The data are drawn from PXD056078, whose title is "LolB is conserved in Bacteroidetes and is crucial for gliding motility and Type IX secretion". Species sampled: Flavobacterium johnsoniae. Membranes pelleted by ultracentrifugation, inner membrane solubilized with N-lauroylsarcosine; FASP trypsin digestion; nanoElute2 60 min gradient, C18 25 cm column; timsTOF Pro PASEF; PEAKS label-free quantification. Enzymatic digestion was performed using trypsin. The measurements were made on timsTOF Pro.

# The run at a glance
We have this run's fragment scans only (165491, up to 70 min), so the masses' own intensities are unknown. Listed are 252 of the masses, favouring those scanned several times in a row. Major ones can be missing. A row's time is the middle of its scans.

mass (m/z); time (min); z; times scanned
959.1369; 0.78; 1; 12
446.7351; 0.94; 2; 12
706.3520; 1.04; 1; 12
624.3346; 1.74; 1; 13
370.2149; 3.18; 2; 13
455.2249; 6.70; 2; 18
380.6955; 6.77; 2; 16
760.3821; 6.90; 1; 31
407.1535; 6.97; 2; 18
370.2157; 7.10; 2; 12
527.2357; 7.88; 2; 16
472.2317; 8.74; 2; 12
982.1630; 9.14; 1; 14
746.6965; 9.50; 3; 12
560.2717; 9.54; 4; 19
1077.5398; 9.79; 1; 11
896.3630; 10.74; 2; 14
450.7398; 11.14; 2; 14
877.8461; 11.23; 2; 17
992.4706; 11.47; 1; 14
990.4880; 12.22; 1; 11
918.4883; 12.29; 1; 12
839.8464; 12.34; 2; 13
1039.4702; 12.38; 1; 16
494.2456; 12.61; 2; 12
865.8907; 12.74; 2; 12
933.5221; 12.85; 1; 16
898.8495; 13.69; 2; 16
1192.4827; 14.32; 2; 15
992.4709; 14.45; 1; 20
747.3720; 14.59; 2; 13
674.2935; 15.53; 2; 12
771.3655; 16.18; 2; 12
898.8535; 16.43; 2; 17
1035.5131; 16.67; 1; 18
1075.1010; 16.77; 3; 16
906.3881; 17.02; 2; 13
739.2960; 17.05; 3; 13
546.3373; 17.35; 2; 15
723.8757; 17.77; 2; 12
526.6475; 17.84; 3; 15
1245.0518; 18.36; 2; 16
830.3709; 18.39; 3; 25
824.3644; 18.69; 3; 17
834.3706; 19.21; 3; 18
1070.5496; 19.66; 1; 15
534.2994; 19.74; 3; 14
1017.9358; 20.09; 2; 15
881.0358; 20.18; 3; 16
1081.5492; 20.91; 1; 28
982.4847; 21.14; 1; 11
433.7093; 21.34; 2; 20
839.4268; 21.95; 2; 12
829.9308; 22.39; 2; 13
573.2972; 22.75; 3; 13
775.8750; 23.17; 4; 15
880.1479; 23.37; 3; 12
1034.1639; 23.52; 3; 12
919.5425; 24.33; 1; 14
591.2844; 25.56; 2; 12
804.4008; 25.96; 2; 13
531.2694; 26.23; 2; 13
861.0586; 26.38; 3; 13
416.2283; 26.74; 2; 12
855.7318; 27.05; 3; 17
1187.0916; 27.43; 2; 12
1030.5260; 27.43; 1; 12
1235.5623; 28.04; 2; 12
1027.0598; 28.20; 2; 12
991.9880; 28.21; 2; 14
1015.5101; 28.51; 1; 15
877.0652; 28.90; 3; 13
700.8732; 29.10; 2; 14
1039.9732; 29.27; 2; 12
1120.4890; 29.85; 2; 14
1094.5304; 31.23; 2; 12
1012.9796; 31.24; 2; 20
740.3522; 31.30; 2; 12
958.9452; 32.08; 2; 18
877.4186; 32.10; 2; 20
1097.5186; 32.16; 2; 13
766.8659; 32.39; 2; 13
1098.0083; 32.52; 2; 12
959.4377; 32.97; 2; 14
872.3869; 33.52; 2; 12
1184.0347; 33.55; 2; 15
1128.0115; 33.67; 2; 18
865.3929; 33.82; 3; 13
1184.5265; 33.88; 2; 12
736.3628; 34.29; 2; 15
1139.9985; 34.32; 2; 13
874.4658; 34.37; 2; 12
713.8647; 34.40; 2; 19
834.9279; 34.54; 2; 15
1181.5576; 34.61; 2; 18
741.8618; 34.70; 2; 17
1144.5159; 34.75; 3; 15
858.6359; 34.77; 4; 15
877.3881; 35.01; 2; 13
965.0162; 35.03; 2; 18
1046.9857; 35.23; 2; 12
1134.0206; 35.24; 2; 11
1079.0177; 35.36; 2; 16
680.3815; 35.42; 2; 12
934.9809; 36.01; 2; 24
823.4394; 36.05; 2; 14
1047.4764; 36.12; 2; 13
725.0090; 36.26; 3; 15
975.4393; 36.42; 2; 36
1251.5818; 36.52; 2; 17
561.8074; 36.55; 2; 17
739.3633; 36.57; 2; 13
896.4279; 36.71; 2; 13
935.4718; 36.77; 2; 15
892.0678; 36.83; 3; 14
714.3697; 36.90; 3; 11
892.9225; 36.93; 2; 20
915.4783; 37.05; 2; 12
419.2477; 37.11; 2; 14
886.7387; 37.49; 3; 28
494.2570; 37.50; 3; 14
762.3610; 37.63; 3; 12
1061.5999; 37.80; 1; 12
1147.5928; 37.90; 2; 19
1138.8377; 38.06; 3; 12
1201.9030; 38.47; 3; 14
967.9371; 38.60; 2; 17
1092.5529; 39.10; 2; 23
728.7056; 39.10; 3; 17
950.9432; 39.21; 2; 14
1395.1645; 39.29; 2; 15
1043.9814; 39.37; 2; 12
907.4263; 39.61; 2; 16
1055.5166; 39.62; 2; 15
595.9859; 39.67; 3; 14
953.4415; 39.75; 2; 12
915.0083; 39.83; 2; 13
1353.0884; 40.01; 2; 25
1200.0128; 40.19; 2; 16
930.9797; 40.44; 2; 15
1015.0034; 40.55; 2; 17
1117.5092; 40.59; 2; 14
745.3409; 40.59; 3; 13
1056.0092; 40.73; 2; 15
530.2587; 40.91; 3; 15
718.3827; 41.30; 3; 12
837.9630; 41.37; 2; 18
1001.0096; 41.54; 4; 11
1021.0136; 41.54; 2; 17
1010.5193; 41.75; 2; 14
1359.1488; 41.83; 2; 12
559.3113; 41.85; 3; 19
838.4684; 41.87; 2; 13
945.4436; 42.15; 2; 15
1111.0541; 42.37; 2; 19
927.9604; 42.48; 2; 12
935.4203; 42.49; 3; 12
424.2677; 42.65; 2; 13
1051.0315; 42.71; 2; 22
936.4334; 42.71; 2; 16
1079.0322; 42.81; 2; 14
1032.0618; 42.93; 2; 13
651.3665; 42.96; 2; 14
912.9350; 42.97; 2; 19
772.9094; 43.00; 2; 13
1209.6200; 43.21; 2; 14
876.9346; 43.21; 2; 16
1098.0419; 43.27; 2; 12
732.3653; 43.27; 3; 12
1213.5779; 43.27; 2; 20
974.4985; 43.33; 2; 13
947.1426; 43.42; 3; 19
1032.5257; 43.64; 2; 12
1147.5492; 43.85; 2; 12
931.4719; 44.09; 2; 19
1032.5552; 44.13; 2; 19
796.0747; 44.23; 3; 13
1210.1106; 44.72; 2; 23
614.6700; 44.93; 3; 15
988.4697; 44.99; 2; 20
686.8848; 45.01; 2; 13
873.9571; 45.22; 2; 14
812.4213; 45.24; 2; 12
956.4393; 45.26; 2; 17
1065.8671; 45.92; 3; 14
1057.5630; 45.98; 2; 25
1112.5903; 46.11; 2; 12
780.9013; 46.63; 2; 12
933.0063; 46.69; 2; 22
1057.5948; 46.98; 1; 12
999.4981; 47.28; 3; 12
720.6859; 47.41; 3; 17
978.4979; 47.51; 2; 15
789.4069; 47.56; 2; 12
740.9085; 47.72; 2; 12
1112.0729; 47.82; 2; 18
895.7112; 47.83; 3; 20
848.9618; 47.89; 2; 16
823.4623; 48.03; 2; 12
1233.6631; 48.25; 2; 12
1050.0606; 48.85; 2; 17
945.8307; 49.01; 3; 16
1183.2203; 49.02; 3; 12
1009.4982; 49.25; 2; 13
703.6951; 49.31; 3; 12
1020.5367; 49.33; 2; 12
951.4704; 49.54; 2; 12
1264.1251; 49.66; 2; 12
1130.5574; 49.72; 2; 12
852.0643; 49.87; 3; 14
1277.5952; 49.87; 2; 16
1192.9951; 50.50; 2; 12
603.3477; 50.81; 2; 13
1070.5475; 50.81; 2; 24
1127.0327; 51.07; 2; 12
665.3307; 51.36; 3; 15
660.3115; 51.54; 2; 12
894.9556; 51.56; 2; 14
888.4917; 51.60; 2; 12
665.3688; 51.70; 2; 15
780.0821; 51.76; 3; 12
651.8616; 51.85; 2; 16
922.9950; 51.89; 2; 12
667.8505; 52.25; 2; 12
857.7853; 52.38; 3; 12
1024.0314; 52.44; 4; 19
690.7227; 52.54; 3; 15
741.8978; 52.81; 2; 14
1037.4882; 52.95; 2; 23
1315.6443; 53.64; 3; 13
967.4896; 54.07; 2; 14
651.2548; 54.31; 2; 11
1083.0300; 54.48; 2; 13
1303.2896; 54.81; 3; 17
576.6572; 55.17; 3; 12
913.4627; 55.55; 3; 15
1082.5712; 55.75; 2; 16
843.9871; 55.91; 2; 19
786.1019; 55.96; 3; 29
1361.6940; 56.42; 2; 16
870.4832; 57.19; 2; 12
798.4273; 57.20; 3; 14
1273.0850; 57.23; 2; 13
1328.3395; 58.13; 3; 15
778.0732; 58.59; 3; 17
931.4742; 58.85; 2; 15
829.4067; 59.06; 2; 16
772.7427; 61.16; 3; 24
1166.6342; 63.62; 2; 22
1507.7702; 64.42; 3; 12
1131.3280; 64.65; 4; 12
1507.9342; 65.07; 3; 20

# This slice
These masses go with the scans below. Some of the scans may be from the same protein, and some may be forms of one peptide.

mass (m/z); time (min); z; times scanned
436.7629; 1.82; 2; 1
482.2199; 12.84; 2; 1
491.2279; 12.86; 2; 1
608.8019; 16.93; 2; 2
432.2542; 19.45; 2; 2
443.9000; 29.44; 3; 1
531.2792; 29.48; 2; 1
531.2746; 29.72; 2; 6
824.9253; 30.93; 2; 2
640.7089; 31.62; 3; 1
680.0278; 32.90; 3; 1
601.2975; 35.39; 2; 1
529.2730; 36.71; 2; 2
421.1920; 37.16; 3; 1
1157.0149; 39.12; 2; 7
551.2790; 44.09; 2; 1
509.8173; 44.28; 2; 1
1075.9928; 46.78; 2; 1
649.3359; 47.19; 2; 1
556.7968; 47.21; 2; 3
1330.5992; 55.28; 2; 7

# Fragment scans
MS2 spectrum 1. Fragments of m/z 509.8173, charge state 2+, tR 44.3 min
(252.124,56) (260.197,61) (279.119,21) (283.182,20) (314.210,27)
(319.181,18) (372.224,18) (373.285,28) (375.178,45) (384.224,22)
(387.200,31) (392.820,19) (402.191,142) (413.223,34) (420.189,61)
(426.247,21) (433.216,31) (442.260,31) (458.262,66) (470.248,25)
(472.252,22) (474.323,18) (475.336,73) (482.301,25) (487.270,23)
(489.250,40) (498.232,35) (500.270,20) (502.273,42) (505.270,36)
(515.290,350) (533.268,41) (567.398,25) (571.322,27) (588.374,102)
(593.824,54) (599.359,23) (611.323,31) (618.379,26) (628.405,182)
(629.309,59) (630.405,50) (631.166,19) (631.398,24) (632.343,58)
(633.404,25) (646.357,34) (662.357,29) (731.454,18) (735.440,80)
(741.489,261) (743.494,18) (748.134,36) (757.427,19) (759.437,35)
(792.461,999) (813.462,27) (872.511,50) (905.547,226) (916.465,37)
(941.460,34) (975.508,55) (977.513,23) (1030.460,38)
Explained peaks:
260.20 y2
373.29 y3
474.32 y4
588.37 y5
735.44 y6
792.46 y7
905.55 y8
646.36 b6
759.44 b7
872.51 b8
420.19 int. GFNT
Interpretation: LIGFNTLIK (confident)
Source protein: 8-amino-7-oxononanoate synthase (Fjoh_1863, A5FIS2)

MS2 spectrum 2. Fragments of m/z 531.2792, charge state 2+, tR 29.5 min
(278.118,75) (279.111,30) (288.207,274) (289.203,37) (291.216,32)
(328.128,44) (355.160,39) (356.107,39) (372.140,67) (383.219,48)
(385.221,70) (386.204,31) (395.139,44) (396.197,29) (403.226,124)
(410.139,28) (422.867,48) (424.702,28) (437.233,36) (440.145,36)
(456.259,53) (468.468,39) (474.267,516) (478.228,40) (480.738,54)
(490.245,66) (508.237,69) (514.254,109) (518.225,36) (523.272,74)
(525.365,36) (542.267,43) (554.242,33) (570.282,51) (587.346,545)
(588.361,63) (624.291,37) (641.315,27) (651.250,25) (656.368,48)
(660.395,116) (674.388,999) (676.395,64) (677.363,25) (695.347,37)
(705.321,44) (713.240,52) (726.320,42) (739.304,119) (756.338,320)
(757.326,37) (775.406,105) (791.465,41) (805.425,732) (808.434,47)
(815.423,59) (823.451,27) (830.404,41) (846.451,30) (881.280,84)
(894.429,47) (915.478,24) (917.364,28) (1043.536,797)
Explained peaks:
288.21 y2
403.23 y3
474.27 y4
587.35 y5
674.39 y6
805.43 y7
385.22 y3-18
386.20 y3-17
456.26 y4-18
656.37 y6-18
915.48 y8-18
641.32 b6-18
756.34 b7-18
757.33 b7-17
Interpretation: QQMSLADIR (confident)
Source protein: 8-amino-7-oxononanoate synthase (Fjoh_1863, A5FIS2)

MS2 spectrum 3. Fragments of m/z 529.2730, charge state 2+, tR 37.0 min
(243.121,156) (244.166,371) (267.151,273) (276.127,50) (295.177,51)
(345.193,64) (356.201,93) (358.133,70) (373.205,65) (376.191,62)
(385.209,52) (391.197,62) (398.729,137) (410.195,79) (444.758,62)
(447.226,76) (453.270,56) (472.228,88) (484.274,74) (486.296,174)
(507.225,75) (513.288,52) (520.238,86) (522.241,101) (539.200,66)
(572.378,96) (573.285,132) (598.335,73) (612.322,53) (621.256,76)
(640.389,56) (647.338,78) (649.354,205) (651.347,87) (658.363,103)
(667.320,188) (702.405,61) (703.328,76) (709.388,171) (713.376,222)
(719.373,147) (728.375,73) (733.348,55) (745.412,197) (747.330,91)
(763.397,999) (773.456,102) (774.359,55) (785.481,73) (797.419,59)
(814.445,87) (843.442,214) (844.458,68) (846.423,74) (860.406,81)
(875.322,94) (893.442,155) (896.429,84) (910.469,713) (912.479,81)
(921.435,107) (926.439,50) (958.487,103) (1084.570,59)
Explained peaks:
244.17 y2
373.21 y3
486.30 y4
649.35 y5
763.40 y6
910.47 y7
893.44 y7-17
447.23 y7-17^2+
667.32 b5-18
267.15 a2
391.20 int. NYL
520.24 int. NYLE
Interpretation: FFNYLEPK (confident)
Source protein: 8-amino-7-oxononanoate synthase (Fjoh_1863, A5FIS2)

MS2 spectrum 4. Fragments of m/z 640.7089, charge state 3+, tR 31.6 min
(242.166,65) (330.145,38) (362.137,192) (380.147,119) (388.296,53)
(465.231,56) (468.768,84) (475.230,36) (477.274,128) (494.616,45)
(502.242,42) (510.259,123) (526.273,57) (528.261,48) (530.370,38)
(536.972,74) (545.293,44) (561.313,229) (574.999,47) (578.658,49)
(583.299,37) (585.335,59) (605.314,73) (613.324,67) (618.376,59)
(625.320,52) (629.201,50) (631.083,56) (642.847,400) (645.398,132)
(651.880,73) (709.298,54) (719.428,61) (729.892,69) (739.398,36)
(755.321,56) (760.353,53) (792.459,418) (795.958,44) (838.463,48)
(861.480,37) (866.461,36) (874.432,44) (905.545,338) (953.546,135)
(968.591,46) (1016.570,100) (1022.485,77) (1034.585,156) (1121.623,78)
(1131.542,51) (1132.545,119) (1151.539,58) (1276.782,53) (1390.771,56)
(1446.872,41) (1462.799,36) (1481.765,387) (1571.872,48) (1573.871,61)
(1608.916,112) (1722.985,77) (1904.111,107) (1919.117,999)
Explained peaks:
618.38 y6
719.43 y7
953.55 y9
477.27 y9^2+
1608.92 y15
536.97 y15^3+
861.48 y16^2+
651.88 b12^2+
838.46 y8-18
468.77 y9-17^2+
1462.80 y14-18
795.96 y15-18^2+
729.89 b14-18^2+
1571.87 b15-18
Interpretation: VVLKPSELTPHTSSIIAK (fairly confident)
Source protein: Aldehyde dehydrogenase (SAMN05444388_102244, A0A1M6XF34)

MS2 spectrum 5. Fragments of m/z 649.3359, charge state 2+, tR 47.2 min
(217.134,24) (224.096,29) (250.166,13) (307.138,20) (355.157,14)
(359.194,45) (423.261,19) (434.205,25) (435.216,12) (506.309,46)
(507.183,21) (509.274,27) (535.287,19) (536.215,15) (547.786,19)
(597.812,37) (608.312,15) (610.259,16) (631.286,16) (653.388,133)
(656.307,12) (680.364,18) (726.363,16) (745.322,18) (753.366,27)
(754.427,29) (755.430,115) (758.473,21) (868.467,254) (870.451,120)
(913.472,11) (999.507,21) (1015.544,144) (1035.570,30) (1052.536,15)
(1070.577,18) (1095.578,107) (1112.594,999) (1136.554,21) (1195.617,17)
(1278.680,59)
Explained peaks:
506.31 y4
653.39 y5
754.43 y6
868.47 y7
1015.54 y8
1112.59 y9
1052.54 b9
1095.58 y9-17
547.79 y9-18^2+
Interpretation: NAPFNTFFLAR (confident)
Source protein: 8-amino-7-oxononanoate synthase (Fjoh_1863, A5FIS2)

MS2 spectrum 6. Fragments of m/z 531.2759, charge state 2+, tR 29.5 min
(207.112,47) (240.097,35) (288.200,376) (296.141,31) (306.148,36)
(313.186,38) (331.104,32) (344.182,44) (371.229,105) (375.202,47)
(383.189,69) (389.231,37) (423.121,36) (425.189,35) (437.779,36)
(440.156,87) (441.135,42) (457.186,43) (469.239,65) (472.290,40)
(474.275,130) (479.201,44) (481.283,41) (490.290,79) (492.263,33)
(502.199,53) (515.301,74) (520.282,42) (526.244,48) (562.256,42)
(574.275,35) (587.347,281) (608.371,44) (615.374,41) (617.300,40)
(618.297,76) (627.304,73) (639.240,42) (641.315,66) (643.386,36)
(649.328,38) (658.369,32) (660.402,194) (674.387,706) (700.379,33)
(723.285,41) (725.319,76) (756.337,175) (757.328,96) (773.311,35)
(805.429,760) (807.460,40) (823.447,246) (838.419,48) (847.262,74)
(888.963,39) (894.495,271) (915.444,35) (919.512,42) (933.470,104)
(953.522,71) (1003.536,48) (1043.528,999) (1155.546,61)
The same precursor as scan 2 and at about the same time. Shared peaks include scan 2's y2, y4, y5, y6 and y7.
Explained peaks:
288.20 y2
474.28 y4
587.35 y5
674.39 y6
805.43 y7
933.47 y8
240.10 b2-17
457.19 b4-18
641.32 b6-18
756.34 b7-18
757.33 b7-17
Interpretation: QQMSLADIR (confident)
Source protein: 8-amino-7-oxononanoate synthase (Fjoh_1863, A5FIS2)

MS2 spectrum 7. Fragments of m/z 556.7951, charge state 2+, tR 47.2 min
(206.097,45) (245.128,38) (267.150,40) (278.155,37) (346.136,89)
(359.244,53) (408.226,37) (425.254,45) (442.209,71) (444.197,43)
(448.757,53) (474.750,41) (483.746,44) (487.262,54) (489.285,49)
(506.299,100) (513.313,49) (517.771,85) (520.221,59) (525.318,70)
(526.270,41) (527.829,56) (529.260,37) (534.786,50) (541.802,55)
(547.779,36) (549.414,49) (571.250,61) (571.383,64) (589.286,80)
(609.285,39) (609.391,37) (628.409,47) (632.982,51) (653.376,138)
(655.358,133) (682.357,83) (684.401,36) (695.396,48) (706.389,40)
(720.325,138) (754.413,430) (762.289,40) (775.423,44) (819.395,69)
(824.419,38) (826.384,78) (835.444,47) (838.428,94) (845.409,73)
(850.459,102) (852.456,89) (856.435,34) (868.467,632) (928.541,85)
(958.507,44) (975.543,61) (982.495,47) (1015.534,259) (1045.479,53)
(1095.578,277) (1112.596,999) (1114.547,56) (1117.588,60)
Compared with scan 5, the neutral mass is about 185.08 Da lighter. The peaks in common include scan 5's y5, y7 and y8.
Explained peaks:
653.38 y5
868.47 y7
1015.53 y8
245.13 b2
489.29 y4-17
850.46 y7-18
442.21 b4-18
408.23 int. FFL
Interpretation: PFNTFFLAR (confident)
Source protein: 8-amino-7-oxononanoate synthase (Fjoh_1863, A5FIS2)

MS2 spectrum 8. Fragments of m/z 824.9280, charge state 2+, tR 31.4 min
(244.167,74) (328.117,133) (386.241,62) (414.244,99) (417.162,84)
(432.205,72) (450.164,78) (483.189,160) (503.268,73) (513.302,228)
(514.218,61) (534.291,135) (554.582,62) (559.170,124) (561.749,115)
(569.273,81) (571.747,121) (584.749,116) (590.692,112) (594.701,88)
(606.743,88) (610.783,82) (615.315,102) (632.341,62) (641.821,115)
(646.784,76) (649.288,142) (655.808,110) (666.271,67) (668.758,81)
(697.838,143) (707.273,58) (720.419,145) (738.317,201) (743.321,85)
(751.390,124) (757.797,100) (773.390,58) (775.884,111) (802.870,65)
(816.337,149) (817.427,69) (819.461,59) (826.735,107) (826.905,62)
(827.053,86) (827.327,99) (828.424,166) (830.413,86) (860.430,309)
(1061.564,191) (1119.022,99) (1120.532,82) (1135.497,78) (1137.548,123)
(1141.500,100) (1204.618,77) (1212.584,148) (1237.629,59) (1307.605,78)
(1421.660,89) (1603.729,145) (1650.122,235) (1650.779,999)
Explained peaks: none made
Interpretation: unassigned

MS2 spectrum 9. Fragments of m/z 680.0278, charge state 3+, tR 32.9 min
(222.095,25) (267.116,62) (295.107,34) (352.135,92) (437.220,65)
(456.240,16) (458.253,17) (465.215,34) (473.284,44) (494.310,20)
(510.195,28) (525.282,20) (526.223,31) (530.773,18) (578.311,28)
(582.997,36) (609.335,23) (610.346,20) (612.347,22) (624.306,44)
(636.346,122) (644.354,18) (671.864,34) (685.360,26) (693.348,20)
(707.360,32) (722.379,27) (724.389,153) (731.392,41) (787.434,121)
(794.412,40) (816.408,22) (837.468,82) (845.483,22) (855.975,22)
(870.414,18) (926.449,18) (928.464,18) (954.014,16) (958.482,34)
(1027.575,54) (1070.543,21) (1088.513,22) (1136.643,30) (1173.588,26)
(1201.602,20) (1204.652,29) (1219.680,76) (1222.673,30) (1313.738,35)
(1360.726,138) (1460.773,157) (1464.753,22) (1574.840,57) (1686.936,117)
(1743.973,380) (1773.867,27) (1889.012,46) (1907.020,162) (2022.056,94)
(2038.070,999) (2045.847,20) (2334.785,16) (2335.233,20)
Explained peaks:
473.28 y4
610.35 y5
724.39 y6
837.47 y7
1222.67 y11
1460.77 y13
787.43 y14^2+
1686.94 y15
1743.97 y16
1907.02 y17
954.01 y17^2+
636.35 y17^3+
295.11 b2
352.14 b3
465.22 b4
578.31 b5
816.41 b7
1088.51 b10
1201.60 b11
707.36 y6-17
1204.65 y11-18
671.86 y12-17^2+
722.38 y13-17^2+
1889.01 y17-18
267.12 a2
437.22 a4
2038.07 prec
Interpretation: MYGLITHSNALINHNIAR (confident)
Source protein: 8-amino-7-oxononanoate synthase (Fjoh_1863, A5FIS2)

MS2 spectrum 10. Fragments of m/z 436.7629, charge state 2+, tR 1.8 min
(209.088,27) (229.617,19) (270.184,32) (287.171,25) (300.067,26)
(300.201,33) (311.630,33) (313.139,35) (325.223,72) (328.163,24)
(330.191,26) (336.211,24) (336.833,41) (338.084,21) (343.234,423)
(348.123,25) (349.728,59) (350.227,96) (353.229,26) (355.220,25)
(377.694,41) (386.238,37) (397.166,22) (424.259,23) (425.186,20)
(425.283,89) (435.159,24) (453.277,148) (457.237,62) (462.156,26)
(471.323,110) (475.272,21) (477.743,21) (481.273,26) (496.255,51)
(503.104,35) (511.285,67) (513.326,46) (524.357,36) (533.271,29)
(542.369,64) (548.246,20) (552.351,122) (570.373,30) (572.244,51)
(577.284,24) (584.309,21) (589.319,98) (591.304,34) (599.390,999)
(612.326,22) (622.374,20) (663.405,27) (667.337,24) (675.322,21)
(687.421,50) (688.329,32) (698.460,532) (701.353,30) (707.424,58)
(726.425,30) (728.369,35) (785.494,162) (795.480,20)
Explained peaks:
343.23 y3
471.32 y4
542.37 y5
599.39 y6
300.20 y6^2+
698.46 y7
349.73 y7^2+
785.49 y8
726.43 b8
325.22 y3-18
Interpretation: SSVGAKPVK (confident)
Source protein: 8-amino-7-oxononanoate synthase (Fjoh_1863, A5FIS2)

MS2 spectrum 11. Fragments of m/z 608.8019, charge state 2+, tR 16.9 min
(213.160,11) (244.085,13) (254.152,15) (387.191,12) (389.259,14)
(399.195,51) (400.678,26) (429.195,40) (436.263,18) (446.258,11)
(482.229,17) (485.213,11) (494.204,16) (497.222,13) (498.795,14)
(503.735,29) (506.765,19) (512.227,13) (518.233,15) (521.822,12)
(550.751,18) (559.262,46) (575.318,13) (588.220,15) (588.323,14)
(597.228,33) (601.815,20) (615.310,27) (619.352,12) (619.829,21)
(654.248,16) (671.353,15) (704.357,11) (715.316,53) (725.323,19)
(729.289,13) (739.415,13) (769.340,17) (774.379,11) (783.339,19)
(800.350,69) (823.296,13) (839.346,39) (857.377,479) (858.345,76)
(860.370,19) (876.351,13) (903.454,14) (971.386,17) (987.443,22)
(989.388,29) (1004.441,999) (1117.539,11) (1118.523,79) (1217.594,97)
Explained peaks:
399.20 y3
800.35 y7
400.68 y7^2+
857.38 y8
429.20 y8^2+
1004.44 y9
1117.54 y10
559.26 y10^2+
213.16 b2
704.36 b7
725.32 y6-18
783.34 y7-17
494.20 y9-17^2+
550.75 y10-17^2+
Interpretation: VIFGGETNHDK (confident)
Source protein: Aldehyde dehydrogenase (SAMN05444388_102244, A0A1M6XF34)

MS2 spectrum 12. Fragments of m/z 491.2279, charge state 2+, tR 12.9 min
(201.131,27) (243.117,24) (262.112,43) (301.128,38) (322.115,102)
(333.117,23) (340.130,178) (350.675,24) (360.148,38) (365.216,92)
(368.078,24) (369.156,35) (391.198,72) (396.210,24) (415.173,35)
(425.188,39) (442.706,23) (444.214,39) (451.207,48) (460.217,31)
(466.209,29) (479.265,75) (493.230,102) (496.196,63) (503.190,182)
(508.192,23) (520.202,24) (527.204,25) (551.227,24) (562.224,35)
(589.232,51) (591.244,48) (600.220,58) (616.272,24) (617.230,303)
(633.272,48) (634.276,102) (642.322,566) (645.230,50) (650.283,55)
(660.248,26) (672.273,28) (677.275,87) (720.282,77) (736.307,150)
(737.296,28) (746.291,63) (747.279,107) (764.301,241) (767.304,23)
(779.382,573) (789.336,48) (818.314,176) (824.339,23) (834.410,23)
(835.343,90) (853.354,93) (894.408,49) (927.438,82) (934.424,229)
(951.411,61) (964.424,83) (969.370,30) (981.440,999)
Explained peaks:
365.22 y3
479.27 y4
642.32 y5
779.38 y6
894.41 y7
340.13 b3
503.19 b4
617.23 b5
764.30 b6
835.34 b7
322.12 b3-18
746.29 b6-18
747.28 b6-17
818.31 b7-17
589.23 a5
736.31 a6
981.44 prec
301.13 int. HY
415.17 int. HYN
Interpretation: SDHYNFAK (confident)
Source protein: Peptidase family M28 (SAMN05444388_102191, A0A1M5IP66)

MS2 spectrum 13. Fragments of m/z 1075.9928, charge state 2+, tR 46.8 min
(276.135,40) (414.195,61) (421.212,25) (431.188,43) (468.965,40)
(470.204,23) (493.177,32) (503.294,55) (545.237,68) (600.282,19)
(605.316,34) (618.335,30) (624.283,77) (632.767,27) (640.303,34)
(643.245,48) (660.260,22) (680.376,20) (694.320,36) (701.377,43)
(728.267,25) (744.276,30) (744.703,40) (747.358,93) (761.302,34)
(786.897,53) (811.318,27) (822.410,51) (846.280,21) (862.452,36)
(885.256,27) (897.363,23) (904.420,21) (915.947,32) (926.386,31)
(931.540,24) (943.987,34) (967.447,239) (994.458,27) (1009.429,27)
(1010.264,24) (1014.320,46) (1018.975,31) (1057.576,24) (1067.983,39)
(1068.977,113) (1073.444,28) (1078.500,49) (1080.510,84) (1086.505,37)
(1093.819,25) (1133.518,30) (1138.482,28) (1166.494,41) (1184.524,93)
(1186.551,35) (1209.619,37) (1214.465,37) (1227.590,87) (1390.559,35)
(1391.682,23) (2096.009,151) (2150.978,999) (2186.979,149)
Explained peaks:
503.29 y4
747.36 y6
967.45 y8
1080.51 y9
1227.59 y10
1018.98 y17^2+
414.20 b4
545.24 b5
660.26 b6
761.30 b7
1184.52 b10
643.25 b6-17
744.28 b7-17
1166.49 b10-18
Interpretation: NGEIMDTYFLGYDESIQR (confident)
Source protein: 8-amino-7-oxononanoate synthase (Fjoh_1863, A5FIS2)

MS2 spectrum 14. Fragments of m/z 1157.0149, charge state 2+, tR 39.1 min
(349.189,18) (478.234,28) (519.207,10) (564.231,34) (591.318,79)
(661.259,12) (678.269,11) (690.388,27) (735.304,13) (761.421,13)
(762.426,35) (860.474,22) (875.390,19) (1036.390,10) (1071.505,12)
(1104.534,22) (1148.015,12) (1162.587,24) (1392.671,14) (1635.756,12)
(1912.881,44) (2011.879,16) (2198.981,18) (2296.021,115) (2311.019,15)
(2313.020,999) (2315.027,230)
Explained peaks:
349.19 y3
478.23 y4
591.32 y5
690.39 y6
761.42 y7
1392.67 y14
1635.76 y17
875.39 y18^2+
1912.88 y19
564.23 b5
678.27 b6
735.30 b7
1036.39 b10
661.26 b6-17
1148.02 prec-18^2+
2313.02 prec
Interpretation: DGEVYNGADDDGSGTVAVIEMAK (confident)
Source protein: Peptidase family M28 (SAMN05444388_102191, A0A1M5IP66)

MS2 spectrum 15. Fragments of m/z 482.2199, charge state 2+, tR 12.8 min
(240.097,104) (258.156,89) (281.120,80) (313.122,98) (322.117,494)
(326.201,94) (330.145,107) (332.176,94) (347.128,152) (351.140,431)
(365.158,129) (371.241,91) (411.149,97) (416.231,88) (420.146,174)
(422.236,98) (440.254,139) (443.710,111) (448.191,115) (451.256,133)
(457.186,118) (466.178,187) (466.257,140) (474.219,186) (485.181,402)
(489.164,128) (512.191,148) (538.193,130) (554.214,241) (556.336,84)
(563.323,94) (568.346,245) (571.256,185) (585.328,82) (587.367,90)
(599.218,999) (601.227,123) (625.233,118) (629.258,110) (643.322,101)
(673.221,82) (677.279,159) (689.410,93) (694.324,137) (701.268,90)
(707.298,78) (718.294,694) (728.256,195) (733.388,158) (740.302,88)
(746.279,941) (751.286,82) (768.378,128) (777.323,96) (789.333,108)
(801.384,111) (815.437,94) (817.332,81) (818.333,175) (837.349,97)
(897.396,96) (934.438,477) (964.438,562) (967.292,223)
Explained peaks:
322.12 b3
485.18 b4
817.33 b7
457.19 a4
789.33 a7
Interpretation: S(-h2o)DHYNFAK (doubtful) / SD(-h2o)HYNFAK (doubtful)
These differ only in where the modification sits.
Source protein: Peptidase family M28 (SAMN05444388_102191, A0A1M5IP66), if the peptide is right

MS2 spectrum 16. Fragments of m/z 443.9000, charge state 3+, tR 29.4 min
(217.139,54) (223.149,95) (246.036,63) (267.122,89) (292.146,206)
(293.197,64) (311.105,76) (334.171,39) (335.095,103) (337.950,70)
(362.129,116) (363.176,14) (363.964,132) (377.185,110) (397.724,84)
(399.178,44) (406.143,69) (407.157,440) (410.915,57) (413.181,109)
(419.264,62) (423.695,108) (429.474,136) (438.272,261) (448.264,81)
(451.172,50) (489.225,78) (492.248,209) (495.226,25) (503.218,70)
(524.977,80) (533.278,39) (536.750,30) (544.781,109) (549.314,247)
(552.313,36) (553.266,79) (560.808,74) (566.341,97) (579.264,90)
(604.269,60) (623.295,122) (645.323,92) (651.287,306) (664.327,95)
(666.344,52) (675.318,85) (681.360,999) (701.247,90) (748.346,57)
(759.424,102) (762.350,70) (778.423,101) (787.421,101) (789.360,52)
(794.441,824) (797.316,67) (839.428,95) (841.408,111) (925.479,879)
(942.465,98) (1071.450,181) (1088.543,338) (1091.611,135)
Explained peaks:
438.27 y3
681.36 y5
794.44 y6
397.72 y6^2+
925.48 y7
1088.54 y8
544.78 y8^2+
664.33 y5-17
407.16 int. DQY
Interpretation: AGLYMIDQYKK (confident)
Source protein: Peptidase family M28 (SAMN05444388_102191, A0A1M5IP66)

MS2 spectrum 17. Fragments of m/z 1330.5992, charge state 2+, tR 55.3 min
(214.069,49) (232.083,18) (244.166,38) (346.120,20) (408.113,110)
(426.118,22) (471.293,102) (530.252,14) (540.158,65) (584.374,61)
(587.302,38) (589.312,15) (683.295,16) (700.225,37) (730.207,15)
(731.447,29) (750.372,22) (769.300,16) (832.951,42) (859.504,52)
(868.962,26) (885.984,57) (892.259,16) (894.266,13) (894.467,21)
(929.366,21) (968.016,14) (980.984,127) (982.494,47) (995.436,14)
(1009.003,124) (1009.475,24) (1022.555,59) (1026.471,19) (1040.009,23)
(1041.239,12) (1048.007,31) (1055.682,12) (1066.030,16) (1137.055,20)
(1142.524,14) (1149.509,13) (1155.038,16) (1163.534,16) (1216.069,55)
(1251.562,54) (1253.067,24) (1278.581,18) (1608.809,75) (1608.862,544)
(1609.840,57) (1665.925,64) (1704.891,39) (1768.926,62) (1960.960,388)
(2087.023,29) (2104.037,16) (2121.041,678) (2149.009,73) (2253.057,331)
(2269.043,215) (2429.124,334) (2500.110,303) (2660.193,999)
Explained peaks: none made
Interpretation: no confident match

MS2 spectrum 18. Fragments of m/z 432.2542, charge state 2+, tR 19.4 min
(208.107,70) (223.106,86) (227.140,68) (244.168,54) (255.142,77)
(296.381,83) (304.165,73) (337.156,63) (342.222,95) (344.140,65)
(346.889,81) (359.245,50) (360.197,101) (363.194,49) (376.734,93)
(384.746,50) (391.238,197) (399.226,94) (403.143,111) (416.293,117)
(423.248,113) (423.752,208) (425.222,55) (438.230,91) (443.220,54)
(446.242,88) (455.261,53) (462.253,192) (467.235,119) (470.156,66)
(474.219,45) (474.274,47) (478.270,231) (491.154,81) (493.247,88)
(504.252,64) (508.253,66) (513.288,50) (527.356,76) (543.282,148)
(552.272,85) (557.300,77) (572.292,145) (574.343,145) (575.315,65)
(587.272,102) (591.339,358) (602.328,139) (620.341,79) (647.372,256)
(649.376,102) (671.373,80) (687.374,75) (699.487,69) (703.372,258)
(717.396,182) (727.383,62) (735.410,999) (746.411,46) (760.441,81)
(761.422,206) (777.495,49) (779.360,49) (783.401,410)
Explained peaks:
244.17 y2
391.24 y3
478.27 y4
735.41 y7
620.34 b6
717.40 b7
227.14 y2-17
455.26 b5-18
602.33 b6-18
423.25 prec-18^2+
Interpretation: KSGISFPK (confident)
Source protein: Peptidase family M28 (SAMN05444388_102191, A0A1M5IP66)

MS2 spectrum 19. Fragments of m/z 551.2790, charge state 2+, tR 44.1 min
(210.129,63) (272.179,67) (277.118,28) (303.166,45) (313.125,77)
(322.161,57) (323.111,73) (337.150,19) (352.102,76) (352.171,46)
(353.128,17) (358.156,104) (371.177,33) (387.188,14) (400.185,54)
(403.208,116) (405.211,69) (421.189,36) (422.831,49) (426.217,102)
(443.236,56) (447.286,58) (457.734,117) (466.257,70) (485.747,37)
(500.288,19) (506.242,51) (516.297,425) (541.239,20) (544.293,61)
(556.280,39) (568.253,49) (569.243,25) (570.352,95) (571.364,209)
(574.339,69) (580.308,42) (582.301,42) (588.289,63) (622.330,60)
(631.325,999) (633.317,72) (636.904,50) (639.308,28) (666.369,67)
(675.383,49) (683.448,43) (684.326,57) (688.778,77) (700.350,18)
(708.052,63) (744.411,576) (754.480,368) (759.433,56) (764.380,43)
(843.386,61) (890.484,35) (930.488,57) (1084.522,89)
Explained peaks:
403.21 y3
516.30 y4
631.33 y5
744.41 y6
930.49 y7
358.16 b3
568.25 b5-18
569.24 b5-17
Interpretation: GNWLDLPMR (confident)
Source protein: Aldehyde dehydrogenase (SAMN05444388_102244, A0A1M6XF34)

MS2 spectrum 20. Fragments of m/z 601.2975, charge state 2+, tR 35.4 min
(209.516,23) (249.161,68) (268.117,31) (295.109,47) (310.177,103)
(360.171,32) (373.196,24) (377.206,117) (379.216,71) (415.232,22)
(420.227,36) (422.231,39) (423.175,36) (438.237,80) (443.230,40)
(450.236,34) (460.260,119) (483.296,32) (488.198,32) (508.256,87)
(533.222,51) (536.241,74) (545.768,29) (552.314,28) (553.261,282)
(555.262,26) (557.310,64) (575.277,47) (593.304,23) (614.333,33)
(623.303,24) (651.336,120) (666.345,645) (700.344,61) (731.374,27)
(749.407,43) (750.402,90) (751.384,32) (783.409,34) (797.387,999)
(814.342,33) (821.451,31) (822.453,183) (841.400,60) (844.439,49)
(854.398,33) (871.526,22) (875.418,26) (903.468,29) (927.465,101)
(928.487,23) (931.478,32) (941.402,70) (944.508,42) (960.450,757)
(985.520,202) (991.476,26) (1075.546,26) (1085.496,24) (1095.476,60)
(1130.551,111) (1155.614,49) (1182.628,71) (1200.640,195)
Against scan 16, the neutral mass is about 128.10 Da lighter. Moved by the same mass: that scan's y3 to 310.18 (y2 here), y5 to 553.26 (y4 here), y6 to 666.35 (y5 here), y7 to 797.39 (y6 here), y8 to 960.45 (y7 here).
Explained peaks:
310.18 y2
438.24 y3
553.26 y4
666.35 y5
797.39 y6
960.45 y7
1130.55 y9
420.23 y3-18
536.24 y4-17
295.11 int. YM
Interpretation: AGLYMIDQYK (confident)
Source protein: Peptidase family M28 (SAMN05444388_102191, A0A1M5IP66)

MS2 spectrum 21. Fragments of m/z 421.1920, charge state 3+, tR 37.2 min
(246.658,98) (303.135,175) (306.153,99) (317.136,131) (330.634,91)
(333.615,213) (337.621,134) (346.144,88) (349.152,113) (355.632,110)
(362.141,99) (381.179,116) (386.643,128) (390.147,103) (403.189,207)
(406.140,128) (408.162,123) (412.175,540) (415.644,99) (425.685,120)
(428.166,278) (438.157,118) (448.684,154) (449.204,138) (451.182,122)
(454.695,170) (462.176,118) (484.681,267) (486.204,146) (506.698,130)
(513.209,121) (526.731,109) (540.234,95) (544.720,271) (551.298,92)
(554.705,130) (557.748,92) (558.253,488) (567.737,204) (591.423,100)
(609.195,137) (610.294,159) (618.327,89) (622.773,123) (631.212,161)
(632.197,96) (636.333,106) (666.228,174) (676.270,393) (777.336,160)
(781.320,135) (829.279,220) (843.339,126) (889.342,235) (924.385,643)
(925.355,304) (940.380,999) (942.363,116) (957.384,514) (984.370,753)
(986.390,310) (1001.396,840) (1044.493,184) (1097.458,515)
Explained peaks: none made
Interpretation: none found

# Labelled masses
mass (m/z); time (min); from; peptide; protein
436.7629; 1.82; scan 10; SSVGAKPVK; 8-amino-7-oxononanoate synthase (A5FIS2)
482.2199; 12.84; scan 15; S(-h2o)DHYNFAK (only a guess); Peptidase family M28 (A0A1M5IP66), if the peptide is right
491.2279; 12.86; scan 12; SDHYNFAK; Peptidase family M28 (A0A1M5IP66)
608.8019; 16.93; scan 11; VIFGGETNHDK; Aldehyde dehydrogenase (A0A1M6XF34)
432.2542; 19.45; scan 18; KSGISFPK; Peptidase family M28 (A0A1M5IP66)
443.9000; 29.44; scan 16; AGLYMIDQYKK; Peptidase family M28 (A0A1M5IP66)
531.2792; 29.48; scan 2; QQMSLADIR; 8-amino-7-oxononanoate synthase (A5FIS2)
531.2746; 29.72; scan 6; QQMSLADIR; 8-amino-7-oxononanoate synthase (A5FIS2)
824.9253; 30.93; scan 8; unassigned; -
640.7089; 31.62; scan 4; VVLKPSELTPHTSSIIAK; Aldehyde dehydrogenase (A0A1M6XF34)
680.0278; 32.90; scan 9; MYGLITHSNALINHNIAR; 8-amino-7-oxononanoate synthase (A5FIS2)
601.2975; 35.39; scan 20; AGLYMIDQYK; Peptidase family M28 (A0A1M5IP66)
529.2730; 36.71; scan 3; FFNYLEPK; 8-amino-7-oxononanoate synthase (A5FIS2)
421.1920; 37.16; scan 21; unassigned; -
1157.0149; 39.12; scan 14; DGEVYNGADDDGSGTVAVIEMAK; Peptidase family M28 (A0A1M5IP66)
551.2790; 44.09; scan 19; GNWLDLPMR; Aldehyde dehydrogenase (A0A1M6XF34)
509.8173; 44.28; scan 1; LIGFNTLIK; 8-amino-7-oxononanoate synthase (A5FIS2)
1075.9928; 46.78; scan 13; NGEIMDTYFLGYDESIQR; 8-amino-7-oxononanoate synthase (A5FIS2)
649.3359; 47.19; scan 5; NAPFNTFFLAR; 8-amino-7-oxononanoate synthase (A5FIS2)
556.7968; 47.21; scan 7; PFNTFFLAR; 8-amino-7-oxononanoate synthase (A5FIS2)
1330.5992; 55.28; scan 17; unassigned; -

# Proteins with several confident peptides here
- Scans 1, 2, 3, 5, 6, 7, 9, 10 and 13: 8 peptides of 8-amino-7-oxononanoate synthase (Fjoh_1863, A5FIS2). These scans cover residues 217-225, 241-251, 276-302 and 337-371 of its 381 residues.
- Scans 4, 11 and 19: 3 peptides of Aldehyde dehydrogenase (SAMN05444388_102244, A0A1M6XF34). These scans cover residues 119-136, 287-297 and 416-424 of its 442 residues.
- Scans 12, 14, 16, 18 and 20: 5 peptides of Peptidase family M28 (SAMN05444388_102191, A0A1M5IP66). These scans cover residues 68-85, 140-162 and 275-282 of its 341 residues. Scan 15 may belong here too.